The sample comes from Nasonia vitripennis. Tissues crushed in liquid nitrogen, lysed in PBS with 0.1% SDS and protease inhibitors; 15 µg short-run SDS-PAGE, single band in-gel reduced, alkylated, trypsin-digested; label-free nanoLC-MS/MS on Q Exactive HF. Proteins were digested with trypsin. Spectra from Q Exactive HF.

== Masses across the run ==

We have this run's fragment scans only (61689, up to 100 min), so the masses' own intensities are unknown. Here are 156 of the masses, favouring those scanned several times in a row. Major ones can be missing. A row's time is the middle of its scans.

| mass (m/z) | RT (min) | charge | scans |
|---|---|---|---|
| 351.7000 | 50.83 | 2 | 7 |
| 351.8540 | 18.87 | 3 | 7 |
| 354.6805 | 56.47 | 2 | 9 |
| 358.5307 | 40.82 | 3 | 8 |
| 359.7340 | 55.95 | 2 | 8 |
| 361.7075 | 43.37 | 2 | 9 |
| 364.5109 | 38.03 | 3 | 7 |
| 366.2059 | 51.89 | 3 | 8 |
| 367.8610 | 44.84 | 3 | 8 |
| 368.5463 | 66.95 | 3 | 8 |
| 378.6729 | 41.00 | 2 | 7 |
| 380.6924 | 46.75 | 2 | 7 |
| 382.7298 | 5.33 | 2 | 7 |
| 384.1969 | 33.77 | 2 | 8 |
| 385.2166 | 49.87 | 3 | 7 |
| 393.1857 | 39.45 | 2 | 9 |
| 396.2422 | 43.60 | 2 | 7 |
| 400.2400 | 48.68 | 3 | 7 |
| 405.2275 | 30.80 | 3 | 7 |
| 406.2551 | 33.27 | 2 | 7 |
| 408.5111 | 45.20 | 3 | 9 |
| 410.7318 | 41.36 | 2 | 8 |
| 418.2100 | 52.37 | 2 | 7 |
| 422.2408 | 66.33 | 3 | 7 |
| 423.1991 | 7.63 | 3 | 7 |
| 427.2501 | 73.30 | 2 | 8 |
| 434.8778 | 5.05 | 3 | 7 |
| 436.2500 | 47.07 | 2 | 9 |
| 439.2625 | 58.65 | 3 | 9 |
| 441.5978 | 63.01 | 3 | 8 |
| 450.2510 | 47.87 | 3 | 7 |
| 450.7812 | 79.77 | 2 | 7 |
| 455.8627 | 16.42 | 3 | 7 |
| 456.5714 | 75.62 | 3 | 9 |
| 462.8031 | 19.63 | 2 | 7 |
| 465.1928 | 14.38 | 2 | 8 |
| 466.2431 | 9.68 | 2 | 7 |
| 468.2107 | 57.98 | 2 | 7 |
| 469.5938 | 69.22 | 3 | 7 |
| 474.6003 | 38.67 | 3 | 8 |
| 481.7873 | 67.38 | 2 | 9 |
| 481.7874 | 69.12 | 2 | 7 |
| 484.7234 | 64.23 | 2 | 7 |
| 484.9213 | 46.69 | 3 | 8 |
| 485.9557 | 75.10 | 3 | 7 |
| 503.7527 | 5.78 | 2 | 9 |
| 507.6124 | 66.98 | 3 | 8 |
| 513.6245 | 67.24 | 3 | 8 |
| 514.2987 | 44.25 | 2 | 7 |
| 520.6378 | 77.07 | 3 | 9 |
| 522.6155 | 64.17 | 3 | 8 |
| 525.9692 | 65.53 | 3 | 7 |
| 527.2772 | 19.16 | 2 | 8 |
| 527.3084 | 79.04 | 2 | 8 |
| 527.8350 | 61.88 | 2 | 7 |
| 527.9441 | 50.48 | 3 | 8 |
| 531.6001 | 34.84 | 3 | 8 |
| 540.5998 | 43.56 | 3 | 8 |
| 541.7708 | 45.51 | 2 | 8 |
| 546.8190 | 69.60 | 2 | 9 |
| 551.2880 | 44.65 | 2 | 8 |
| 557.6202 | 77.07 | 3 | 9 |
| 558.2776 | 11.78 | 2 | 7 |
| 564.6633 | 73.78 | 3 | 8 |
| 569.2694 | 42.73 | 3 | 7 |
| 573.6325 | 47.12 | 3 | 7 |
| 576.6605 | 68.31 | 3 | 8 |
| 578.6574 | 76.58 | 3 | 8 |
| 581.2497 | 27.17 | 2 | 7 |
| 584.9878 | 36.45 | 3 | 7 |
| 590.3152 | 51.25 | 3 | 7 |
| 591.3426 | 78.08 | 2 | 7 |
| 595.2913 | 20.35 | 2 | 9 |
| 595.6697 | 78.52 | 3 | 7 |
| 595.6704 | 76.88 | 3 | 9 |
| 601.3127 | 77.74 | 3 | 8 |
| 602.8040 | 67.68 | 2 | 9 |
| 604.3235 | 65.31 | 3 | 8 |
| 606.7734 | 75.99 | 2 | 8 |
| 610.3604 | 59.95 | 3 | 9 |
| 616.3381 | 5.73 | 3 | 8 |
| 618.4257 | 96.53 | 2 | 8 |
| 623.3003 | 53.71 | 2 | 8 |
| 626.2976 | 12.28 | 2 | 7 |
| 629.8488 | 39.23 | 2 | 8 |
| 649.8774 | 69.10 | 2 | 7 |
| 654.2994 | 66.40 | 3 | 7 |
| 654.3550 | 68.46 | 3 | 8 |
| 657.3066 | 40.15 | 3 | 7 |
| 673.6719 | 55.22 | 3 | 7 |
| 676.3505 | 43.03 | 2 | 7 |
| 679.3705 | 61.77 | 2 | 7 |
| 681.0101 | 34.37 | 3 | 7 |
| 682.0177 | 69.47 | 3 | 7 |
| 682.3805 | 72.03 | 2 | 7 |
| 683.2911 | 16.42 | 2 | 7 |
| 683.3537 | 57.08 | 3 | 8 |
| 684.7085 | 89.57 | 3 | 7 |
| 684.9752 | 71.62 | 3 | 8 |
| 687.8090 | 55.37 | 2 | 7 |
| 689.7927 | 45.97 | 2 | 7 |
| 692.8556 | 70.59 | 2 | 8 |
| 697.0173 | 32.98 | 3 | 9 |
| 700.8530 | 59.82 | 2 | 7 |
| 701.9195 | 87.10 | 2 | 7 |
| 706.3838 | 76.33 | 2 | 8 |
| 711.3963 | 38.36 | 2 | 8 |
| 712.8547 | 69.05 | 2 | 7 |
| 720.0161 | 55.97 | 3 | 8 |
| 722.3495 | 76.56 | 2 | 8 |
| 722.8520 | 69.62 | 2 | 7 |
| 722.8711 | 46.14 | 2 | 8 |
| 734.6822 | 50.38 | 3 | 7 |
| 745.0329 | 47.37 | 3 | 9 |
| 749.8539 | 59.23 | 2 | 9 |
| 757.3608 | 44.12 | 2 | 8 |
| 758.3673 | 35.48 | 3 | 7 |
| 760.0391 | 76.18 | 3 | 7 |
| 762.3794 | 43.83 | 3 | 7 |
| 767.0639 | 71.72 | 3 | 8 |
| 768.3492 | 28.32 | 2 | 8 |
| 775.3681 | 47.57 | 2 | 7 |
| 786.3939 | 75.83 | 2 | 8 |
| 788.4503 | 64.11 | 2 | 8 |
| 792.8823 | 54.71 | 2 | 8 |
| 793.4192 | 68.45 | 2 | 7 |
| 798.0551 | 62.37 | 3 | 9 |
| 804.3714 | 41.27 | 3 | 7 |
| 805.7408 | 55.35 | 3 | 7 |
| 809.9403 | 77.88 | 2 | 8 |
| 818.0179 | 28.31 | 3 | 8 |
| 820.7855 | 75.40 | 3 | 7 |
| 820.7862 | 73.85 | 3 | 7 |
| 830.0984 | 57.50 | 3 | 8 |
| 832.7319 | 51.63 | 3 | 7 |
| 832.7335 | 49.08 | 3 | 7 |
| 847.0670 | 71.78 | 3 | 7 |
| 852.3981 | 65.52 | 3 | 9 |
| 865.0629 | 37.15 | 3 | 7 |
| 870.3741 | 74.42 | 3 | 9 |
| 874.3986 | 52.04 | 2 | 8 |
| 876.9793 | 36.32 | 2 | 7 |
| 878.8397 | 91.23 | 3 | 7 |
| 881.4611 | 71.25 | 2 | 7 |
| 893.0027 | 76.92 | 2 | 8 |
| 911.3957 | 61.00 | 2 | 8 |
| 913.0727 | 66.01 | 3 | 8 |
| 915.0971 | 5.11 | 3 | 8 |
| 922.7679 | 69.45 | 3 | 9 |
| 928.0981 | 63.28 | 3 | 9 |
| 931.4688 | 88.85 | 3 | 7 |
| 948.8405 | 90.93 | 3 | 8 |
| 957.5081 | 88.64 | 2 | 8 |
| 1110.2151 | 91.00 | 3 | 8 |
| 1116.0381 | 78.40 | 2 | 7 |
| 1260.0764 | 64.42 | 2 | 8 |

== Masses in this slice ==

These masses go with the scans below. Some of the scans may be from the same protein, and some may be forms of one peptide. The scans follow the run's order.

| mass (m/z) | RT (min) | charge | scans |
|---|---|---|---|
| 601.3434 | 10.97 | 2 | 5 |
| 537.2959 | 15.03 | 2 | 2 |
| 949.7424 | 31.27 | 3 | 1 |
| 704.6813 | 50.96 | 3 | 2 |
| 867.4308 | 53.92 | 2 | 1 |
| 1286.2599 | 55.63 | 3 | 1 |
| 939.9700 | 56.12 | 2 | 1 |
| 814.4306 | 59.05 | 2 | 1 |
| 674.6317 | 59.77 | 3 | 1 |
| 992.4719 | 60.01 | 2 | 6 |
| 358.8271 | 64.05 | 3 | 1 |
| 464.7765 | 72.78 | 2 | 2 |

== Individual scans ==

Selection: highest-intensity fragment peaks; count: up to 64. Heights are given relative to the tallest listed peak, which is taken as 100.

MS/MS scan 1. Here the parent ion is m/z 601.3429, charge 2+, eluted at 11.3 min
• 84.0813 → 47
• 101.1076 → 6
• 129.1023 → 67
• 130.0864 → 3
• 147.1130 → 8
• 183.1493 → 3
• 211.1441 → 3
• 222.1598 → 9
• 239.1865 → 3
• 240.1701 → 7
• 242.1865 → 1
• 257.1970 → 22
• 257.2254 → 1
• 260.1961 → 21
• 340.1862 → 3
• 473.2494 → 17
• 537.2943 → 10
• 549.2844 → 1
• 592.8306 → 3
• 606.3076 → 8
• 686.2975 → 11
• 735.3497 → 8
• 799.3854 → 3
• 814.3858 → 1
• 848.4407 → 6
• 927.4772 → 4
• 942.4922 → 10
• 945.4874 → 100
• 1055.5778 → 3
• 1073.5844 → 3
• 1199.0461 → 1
Candidate: KKPLEGSSDLK
Assignment confidence: 0.99
Fragment annotation:
  945.4874 y9
  129.1023 y1-H2O
  84.0813 imm K-NH3
  257.1970 b2
  260.1961 y2
  473.2494 y9^2
  537.2943 y10^2
  942.4922 b9
  606.3076 y6
  147.1130 y1
  735.3497 y7
  240.1701 b2-NH3
  101.1076 a1
  848.4407 y8
  927.4772 y9-H2O
  211.1441 PL internal
  592.8306 parent-NH3^2
  130.0864 y1-NH3
  340.1862 PLE internal
  1055.5778 b10
  1073.5844 y10
  239.1865 b2-H2O
  183.1493 PL-CO internal
  242.1865 y2-H2O
  549.2844 y5

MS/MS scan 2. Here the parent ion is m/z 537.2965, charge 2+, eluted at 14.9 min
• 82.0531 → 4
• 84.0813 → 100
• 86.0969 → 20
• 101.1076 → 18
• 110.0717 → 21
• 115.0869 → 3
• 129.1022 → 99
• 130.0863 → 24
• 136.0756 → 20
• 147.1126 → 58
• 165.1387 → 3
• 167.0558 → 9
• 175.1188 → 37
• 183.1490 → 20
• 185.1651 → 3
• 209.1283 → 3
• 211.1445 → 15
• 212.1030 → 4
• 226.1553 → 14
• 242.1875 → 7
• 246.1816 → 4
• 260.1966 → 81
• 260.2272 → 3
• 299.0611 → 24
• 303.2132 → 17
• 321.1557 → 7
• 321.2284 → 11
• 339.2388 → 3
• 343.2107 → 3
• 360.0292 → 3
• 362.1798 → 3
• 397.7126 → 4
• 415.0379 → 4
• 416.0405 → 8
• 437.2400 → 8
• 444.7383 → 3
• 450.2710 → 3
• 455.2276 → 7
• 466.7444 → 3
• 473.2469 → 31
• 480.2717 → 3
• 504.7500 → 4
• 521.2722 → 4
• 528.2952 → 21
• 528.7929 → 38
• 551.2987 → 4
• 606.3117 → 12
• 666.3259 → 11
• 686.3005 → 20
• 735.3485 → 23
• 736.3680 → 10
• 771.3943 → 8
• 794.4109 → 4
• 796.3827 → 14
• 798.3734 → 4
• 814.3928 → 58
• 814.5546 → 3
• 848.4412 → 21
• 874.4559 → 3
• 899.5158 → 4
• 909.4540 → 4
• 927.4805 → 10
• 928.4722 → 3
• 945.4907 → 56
Compared with scan 1, the neutral mass is about 128.09 Da lighter. The peaks in common include that scan's y1, y2, y6, y7, y8, y9 and y9^2. Moved by the same mass: scan 1's b9 to 814.3928 (b8 here), b10 to 927.4805 (b9 here).
Candidate: KPLEGSSDLK
Assignment confidence: 0.99
Fragment annotation:
  84.0813 imm K-NH3
  129.1022 y1-H2O
  260.1966 y2
  814.3928 b8
  147.1126 y1
  945.4907 y9
  473.2469 y9^2
  130.0863 y1-NH3
  735.3485 y7
  848.4412 y8
  528.2952 parent-H2O^2
  86.0969 imm L/I
  183.1490 PL-CO internal
  101.1076 a1
  211.1445 PL internal
  796.3827 b8-H2O
  226.1553 b2
  606.3117 y6
  321.2284 b3-H2O
  927.4805 b9
  242.1875 y2-H2O
  209.1283 b2-NH3
  339.2388 b3
  928.4722 y9-NH3
  450.2710 b4-H2O

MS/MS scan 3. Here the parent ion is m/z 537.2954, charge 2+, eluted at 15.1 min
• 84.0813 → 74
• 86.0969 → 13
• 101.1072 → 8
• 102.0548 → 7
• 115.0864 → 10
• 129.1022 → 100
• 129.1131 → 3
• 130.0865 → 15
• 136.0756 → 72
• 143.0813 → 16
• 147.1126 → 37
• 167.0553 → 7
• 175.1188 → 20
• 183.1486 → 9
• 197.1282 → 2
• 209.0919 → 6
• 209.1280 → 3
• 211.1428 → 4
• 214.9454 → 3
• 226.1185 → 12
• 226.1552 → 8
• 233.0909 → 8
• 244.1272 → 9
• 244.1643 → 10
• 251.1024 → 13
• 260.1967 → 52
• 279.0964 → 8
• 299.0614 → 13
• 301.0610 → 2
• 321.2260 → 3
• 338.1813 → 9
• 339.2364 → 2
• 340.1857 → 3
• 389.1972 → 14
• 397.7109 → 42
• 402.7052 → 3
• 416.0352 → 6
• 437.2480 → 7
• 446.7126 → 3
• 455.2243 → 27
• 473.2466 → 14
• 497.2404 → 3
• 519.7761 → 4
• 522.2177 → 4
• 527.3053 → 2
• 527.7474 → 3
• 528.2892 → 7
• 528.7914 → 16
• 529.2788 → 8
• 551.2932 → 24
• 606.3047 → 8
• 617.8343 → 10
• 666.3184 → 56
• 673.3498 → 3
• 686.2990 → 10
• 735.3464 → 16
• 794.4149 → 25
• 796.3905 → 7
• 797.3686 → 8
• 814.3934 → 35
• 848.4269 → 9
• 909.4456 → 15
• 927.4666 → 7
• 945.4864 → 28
The same precursor as scan 2 and at about the same time. Shared peaks include that scan's b9, y1, y2, y6, y7, y8, y9 and y9^2.
Candidate: KPLEGSSDLK
Assignment confidence: 0.99
Fragment annotation:
  129.1022 y1-H2O
  84.0813 imm K-NH3
  260.1967 y2
  147.1126 y1
  814.3934 b8
  945.4864 y9
  735.3464 y7
  528.7914 parent-NH3^2
  130.0865 y1-NH3
  473.2466 y9^2
  86.0969 imm L/I
  848.4269 y8
  797.3686 b8-NH3
  606.3047 y6
  101.1072 a1
  226.1552 b2
  528.2892 parent-H2O^2
  102.0548 imm E
  796.3905 b8-H2O
  927.4666 b9
  321.2260 b3-H2O
  340.1857 PLE internal
  209.1280 b2-NH3
  339.2364 b3

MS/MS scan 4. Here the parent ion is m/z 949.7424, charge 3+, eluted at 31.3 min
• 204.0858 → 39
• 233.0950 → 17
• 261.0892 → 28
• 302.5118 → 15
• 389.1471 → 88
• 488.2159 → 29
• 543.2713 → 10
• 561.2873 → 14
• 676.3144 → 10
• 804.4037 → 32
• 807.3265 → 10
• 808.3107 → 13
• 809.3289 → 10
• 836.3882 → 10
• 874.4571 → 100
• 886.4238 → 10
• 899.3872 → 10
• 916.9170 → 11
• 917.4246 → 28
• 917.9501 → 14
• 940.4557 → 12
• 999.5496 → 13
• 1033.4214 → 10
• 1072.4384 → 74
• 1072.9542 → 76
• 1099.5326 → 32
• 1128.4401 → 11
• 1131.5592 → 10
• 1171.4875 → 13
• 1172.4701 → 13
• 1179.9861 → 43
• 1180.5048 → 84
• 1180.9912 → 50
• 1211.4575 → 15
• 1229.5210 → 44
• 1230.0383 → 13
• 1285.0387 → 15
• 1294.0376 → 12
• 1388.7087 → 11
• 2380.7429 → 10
Candidate: MEQVSQPEHEC[+57.0215]EC[+57.0215]ANNVKDGKDEL isolated at M+1
Assignment confidence: 0.90
Fragment annotation:
  389.1471 b3
  1072.4384 y18^2
  1229.5210 y21^2
  1179.9861 y20^2
  804.4037 y7
  488.2159 b4
  261.0892 b2
  233.0950 a2
  1285.0387 b22-NH3^2
  561.2873 y5
  1171.4875 y20-NH3^2
  543.2713 y5-H2O
  676.3144 y6
  1131.5592 y10

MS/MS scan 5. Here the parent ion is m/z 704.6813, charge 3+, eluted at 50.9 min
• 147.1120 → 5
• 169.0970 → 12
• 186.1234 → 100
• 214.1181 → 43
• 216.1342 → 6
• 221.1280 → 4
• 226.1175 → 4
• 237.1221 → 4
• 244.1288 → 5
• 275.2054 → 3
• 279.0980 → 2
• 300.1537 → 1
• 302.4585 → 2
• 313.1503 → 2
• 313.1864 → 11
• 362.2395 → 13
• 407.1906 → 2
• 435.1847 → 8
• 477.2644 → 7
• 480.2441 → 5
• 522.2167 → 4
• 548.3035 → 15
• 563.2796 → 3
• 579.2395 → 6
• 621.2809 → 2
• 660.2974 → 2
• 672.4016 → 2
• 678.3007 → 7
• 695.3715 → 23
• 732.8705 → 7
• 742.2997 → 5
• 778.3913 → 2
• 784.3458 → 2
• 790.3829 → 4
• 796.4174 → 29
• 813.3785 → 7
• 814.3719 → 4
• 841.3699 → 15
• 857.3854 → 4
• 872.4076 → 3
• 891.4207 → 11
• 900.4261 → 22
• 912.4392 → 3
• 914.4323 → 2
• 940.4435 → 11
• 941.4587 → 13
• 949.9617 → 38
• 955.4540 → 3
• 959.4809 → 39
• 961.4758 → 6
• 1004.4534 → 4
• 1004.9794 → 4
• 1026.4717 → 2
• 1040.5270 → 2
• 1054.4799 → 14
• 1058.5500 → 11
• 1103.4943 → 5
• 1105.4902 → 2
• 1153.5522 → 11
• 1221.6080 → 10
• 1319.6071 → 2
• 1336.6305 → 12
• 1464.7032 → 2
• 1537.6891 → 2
Candidate: NVVGYDKDYVYTFADSKK
Assignment confidence: 0.99
Fragment annotation:
  186.1234 a2
  214.1181 b2
  959.4809 y8
  949.9617 y16^2
  796.4174 y7
  695.3715 y6
  900.4261 y15^2
  548.3035 y5
  1054.4799 b9
  362.2395 y3
  1336.6305 y11
  1058.5500 y9
  891.4207 b8
  1153.5522 b10
  313.1864 b3
  1221.6080 y10
  435.1847 VGYD internal
  477.2644 y4
  732.8705 y12^2
  216.1342 SK internal
  244.1288 DK internal
  480.2441 y8^2
  147.1120 y1
  522.2167 YDKD internal
  790.3829 y13^2
  275.2054 y2
  407.1906 YDK internal
  1319.6071 y11-NH3
  279.0980 YD internal

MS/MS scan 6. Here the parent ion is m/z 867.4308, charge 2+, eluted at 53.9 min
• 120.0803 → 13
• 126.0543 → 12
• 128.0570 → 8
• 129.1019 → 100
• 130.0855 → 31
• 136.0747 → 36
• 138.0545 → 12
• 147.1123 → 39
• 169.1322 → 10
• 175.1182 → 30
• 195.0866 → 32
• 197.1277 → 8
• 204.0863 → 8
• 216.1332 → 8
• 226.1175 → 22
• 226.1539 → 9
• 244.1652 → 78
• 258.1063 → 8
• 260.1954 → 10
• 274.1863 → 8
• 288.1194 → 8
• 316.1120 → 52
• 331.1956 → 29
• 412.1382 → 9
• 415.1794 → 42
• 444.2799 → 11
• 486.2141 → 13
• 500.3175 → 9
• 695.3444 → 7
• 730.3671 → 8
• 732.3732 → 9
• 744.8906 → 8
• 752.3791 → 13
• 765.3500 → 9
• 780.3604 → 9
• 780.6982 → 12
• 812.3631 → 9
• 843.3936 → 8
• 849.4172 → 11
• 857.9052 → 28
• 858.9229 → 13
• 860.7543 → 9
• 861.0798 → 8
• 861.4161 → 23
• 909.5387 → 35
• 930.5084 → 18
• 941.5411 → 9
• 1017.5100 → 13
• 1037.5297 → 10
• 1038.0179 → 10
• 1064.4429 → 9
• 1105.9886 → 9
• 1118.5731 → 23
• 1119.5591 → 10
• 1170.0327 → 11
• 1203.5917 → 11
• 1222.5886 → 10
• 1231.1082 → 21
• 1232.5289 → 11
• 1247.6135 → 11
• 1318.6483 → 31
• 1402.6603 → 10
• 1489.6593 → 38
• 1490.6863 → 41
Candidate: none found

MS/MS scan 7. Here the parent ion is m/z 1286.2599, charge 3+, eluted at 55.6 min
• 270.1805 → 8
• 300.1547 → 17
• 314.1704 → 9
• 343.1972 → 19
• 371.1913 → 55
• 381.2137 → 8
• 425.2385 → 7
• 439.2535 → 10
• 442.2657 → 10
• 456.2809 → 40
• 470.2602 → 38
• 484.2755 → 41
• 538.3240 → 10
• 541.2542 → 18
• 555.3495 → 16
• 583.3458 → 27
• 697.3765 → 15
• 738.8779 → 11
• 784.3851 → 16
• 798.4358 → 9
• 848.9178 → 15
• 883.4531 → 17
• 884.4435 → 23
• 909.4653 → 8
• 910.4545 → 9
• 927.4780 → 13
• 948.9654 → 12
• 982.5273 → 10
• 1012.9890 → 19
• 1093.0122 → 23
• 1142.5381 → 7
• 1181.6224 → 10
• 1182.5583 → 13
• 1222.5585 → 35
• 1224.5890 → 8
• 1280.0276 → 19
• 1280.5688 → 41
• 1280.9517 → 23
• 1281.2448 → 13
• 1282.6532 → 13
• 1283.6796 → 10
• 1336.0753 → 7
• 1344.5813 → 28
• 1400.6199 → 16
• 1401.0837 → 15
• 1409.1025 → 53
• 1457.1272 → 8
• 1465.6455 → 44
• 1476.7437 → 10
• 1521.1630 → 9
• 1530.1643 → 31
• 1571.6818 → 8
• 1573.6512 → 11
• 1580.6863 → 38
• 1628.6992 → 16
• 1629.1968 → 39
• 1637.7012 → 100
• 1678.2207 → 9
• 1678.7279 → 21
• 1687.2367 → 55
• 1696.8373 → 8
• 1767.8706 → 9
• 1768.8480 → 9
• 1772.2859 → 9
Candidate: IAEGLVNTEIEEDC[+57.0215]VC[+57.0215]GAEAGYGHTAQVVSRPHC[+57.0215]K
Assignment confidence: 0.99
Fragment annotation:
  1637.7012 y29^2
  1687.2367 y30^2
  371.1913 b4
  1409.1025 y25^2
  1465.6455 y26^2
  1280.5688 parent-NH3^3
  484.2755 b5
  456.2809 a5
  1629.1968 y29-NH3^2
  1580.6863 b30^2
  1222.5585 y22^2
  1530.1643 y27^2
  1344.5813 y24^2
  583.3458 b6
  1093.0122 y20^2
  884.4435 y16^2
  1678.7279 y30-NH3^2
  343.1972 a4
  1012.9890 y19^2
  541.2542 y4
  300.1547 EGL internal
  883.4531 y7
  784.3851 y6
  555.3495 a6
  1628.6992 y29-H2O^2
  1400.6199 y25-NH3^2
  697.3765 b7
  848.9178 y15^2
  927.4780 b9
  1282.6532 y11
  948.9654 y17^2
  738.8779 y13^2
  1181.6224 y10
  1476.7437 y13
  982.5273 y8
  910.4545 b9-NH3
  1772.2859 y32^2
  1767.8706 y16
  1521.1630 y27-H2O^2
  314.1704 b3
  1678.2207 y30-H2O^2
  798.4358 b8
  270.1805 GLV internal
  909.4653 b9-H2O
  1457.1272 y26-NH3^2
  1696.8373 y15
  1571.6818 b30-H2O^2
  1142.5381 y21^2
  1336.0753 y24-NH3^2

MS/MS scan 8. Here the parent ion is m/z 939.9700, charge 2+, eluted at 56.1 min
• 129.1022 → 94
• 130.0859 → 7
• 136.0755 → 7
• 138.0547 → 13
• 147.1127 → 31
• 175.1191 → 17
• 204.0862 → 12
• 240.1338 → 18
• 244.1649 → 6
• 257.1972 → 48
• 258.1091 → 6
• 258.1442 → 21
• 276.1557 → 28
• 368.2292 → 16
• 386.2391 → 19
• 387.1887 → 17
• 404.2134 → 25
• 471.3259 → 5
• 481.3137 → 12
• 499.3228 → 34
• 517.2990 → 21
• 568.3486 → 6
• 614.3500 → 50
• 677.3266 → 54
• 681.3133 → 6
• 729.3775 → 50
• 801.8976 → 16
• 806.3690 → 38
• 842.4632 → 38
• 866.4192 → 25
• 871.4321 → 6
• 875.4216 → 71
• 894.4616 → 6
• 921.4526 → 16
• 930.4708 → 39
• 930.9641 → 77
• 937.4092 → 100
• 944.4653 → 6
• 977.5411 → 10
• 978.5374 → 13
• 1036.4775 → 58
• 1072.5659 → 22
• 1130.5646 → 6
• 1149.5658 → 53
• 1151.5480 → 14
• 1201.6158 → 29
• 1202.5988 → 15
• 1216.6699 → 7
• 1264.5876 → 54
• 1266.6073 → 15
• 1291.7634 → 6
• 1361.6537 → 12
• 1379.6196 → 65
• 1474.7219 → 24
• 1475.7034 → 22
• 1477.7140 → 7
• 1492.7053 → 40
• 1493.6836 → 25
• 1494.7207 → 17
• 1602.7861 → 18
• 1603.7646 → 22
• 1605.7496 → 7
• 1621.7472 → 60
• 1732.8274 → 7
Candidate: unassigned

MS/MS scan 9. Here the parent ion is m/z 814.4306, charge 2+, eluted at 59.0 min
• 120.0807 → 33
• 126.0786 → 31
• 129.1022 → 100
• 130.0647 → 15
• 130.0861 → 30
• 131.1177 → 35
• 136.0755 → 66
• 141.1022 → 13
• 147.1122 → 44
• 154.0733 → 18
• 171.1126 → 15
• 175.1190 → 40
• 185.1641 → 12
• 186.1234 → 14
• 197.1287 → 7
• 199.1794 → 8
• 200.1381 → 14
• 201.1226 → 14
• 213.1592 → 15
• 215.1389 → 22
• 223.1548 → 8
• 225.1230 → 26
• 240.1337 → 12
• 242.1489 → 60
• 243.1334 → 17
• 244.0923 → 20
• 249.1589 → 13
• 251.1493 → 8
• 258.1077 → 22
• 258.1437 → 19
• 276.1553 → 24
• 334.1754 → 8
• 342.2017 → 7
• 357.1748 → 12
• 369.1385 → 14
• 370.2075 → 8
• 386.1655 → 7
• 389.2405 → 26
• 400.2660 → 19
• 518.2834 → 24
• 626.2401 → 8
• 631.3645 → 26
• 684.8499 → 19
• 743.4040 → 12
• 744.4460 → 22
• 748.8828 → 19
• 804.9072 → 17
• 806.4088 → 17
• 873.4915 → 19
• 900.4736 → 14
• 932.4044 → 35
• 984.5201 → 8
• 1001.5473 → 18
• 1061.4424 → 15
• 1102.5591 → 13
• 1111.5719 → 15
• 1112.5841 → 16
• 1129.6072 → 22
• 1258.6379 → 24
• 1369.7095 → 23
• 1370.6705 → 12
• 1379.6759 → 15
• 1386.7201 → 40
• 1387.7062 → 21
Candidate: LQQEQQELLELEK
Assignment confidence: 0.99
Fragment annotation:
  129.1022 y1-H2O
  242.1489 b2
  147.1122 y1
  1386.7201 y11
  130.0861 y1-NH3
  631.3645 y5
  389.2405 y3
  225.1230 b2-NH3
  1258.6379 y10
  518.2834 y4
  276.1553 y2
  744.4460 y6
  1129.6072 y9
  873.4915 y7
  684.8499 y11-H2O^2
  748.8828 y12-H2O^2
  258.1437 y2-H2O
  1001.5473 y8
  1112.5841 y9-NH3
  370.2075 b3
  984.5201 y8-NH3
  386.1655 QQE internal

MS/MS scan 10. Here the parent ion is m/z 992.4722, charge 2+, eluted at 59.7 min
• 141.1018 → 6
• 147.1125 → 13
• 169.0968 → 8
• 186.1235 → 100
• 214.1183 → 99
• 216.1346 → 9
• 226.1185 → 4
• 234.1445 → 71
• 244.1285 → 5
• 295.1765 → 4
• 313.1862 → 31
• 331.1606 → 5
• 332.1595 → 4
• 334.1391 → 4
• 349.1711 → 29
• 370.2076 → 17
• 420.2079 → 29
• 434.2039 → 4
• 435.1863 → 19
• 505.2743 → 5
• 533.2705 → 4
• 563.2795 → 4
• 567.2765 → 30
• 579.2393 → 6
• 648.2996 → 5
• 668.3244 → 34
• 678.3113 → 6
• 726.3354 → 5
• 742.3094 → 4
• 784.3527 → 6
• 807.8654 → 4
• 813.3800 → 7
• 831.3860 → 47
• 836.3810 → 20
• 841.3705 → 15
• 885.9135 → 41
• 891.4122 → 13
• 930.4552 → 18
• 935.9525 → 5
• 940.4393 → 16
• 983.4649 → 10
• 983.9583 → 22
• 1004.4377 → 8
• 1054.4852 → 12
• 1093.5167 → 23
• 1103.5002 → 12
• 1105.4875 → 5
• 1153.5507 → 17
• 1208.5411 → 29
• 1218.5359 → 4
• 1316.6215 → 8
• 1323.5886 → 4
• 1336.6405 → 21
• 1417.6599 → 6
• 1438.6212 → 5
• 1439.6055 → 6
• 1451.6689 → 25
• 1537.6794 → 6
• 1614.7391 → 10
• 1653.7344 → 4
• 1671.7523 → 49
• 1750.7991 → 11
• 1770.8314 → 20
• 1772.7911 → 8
Relative to scan 5, this peptide measures about 128.09 Da lighter. The peaks in common include scan 5's b2, b3, b8, b9, b10 and y1. Moved by the same mass: that scan's y3 to 234.1445 (y2 here), y4 to 349.1711 (y3 here), y5 to 420.2079 (y4 here), y6 to 567.2765 (y5 here), y7 to 668.3244 (y6 here).
Candidate: NVVGYDKDYVYTFADSK
Assignment confidence: 0.99
Fragment annotation:
  186.1235 a2
  214.1183 b2
  234.1445 y2
  1671.7523 y14
  831.3860 y7
  885.9135 y15^2
  668.3244 y6
  313.1862 b3
  567.2765 y5
  420.2079 y4
  1208.5411 y10
  349.1711 y3
  1451.6689 y12
  1093.5167 y9
  983.9583 parent-NH3^2
  1336.6405 y11
  1770.8314 y15
  836.3810 y14^2
  435.1863 VGYD internal
  930.4552 y8
  1153.5507 b10
  370.2076 b4
  891.4122 b8
  147.1125 y1
  1054.4852 b9
  1750.7991 b15
  983.4649 parent-H2O^2
  1614.7391 y13
  216.1346 y2-H2O
  1316.6215 b11
  813.3800 y7-H2O
  1417.6599 b12
  244.1285 DK internal
  648.2996 b6
  331.1606 y3-H2O
  505.2743 a5
  726.3354 y12^2
  1653.7344 y14-H2O
  334.1391 FAD internal
  533.2705 b5
  295.1765 b3-H2O
  807.8654 y13^2

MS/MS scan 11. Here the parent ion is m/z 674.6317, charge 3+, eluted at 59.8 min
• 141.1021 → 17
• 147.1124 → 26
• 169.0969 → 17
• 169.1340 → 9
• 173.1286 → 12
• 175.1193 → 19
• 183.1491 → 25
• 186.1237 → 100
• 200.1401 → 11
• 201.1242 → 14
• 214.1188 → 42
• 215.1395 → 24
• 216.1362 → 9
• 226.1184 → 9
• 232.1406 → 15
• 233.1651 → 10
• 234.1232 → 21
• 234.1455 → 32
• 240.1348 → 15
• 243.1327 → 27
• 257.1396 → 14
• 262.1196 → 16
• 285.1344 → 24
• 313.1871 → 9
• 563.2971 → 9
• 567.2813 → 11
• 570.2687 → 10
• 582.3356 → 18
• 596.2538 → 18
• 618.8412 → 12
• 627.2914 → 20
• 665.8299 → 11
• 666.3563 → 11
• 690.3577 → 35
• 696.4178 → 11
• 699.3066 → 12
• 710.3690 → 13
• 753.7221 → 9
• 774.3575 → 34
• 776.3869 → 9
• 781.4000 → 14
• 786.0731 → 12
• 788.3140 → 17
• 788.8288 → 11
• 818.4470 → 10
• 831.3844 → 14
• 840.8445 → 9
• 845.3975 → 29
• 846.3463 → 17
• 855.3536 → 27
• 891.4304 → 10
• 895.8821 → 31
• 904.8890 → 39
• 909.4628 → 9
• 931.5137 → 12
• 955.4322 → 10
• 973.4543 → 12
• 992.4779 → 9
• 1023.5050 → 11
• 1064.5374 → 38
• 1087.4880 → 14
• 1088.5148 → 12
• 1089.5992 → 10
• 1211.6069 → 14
Candidate: NVVGYDKDYVYTFADSK, carrying a calcium ion in place of two protons (+37.947 Da) at an undetermined site
Assignment confidence: 0.40
Fragment annotation:
  186.1237 a2
  214.1188 b2
  904.8890 y15^2
  234.1455 y2
  895.8821 y15-H2O^2
  855.3536 y14^2
  147.1124 y1
  596.2538 b10^2
  846.3463 y14-H2O^2
  831.3844 y7
  567.2813 y5
  776.3869 b7
  216.1362 y2-H2O
  313.1871 b3

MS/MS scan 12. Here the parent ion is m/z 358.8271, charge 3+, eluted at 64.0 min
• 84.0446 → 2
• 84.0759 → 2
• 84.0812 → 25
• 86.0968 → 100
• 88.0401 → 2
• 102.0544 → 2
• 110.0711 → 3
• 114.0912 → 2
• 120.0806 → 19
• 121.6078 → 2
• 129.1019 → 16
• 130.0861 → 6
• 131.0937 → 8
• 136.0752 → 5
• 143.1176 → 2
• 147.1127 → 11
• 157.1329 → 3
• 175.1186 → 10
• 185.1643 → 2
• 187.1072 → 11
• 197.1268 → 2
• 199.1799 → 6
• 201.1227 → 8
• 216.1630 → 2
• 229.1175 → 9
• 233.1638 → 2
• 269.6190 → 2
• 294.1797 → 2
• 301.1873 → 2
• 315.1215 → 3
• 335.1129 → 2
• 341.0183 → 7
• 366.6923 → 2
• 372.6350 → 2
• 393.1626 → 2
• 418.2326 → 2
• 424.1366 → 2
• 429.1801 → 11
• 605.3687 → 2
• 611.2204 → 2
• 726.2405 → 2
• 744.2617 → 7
Candidate: none found

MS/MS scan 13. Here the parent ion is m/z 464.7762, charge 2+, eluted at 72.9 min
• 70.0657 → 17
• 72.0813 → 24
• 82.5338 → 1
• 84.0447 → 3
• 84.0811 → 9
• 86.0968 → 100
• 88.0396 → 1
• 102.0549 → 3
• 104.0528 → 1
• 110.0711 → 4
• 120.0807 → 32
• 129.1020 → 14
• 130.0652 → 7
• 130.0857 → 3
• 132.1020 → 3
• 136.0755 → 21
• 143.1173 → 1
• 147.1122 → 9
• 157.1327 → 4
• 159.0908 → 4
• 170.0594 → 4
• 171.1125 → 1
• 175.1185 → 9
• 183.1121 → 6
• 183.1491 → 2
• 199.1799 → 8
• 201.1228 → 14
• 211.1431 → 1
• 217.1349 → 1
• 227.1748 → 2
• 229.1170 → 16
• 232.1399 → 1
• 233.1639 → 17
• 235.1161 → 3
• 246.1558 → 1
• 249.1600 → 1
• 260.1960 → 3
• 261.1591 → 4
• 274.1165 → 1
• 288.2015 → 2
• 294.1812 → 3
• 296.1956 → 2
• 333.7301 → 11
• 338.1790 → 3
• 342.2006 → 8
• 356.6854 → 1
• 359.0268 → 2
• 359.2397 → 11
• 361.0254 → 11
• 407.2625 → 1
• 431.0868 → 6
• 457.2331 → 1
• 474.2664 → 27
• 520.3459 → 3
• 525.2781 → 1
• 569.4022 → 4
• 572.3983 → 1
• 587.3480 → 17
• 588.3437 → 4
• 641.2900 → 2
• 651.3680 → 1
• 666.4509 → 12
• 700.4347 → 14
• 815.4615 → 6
Candidate: LDLIDIAR
Assignment confidence: 0.99
Fragment annotation:
  86.0968 imm L/I
  474.2664 y4
  587.3480 y5
  229.1170 b2
  700.4347 y6
  201.1228 a2
  359.2397 y3
  175.1185 y1
  199.1799 LI-CO internal
  342.2006 b3
  815.4615 y7
  294.1812 y5^2
  227.1748 LI internal
  88.0396 imm D
  246.1558 y2

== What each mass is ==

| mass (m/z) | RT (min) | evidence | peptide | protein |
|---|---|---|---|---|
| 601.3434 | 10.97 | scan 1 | KKPLEGSSDLK | Apolipophorins (A0A7M7G5E8) |
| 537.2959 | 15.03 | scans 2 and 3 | KPLEGSSDLK | Apolipophorins (A0A7M7G5E8) |
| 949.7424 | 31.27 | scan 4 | MEQVSQPEHEC[+57.0215]EC[+57.0215]ANNVKDGKDEL isolated at M+1 | Glycosyl transferase CAP10 domain-containing protein (A0A7M7GDG1) |
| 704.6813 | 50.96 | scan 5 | NVVGYDKDYVYTFADSKK | Apolipophorins (A0A7M7G5E8) |
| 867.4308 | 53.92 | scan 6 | not assigned | - |
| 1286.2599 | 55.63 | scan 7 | IAEGLVNTEIEEDC[+57.0215]VC[+57.0215]GAEAGYGHTAQVVSRPHC[+57.0215]K | Apolipophorins (A0A7M7G5E8) |
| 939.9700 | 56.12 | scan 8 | not assigned | - |
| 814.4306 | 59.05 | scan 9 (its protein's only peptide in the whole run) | LQQEQQELLELEK | PH domain-containing protein (A0A7M7G9N6) (rests on one peptide) |
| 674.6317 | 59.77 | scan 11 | NVVGYDKDYVYTFADSK with a calcium ion in place of two protons (+37.947 Da); the site is not settled (only a guess) | Apolipophorins (A0A7M7G5E8), if the peptide is right |
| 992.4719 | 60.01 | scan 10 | NVVGYDKDYVYTFADSK | Apolipophorins (A0A7M7G5E8) |
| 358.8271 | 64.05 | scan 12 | not assigned | - |
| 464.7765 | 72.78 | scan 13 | LDLIDIAR | Glycosyl transferase CAP10 domain-containing protein (A0A7M7GDG1) |

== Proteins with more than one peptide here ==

- Scans 1, 2, 3, 5, 7 and 10: 5 peptides of Apolipophorins (100120378, A0A7M7G5E8). These scans cover residues 3266-3293 and 3340-3374 of its 3385 residues. Scan 11 may belong here too.
- Scans 4 and 13: 2 peptides of Glycosyl transferase CAP10 domain-containing protein (A0A7M7GDG1). These scans cover residues 324-331 and 484-507 of its 507 residues.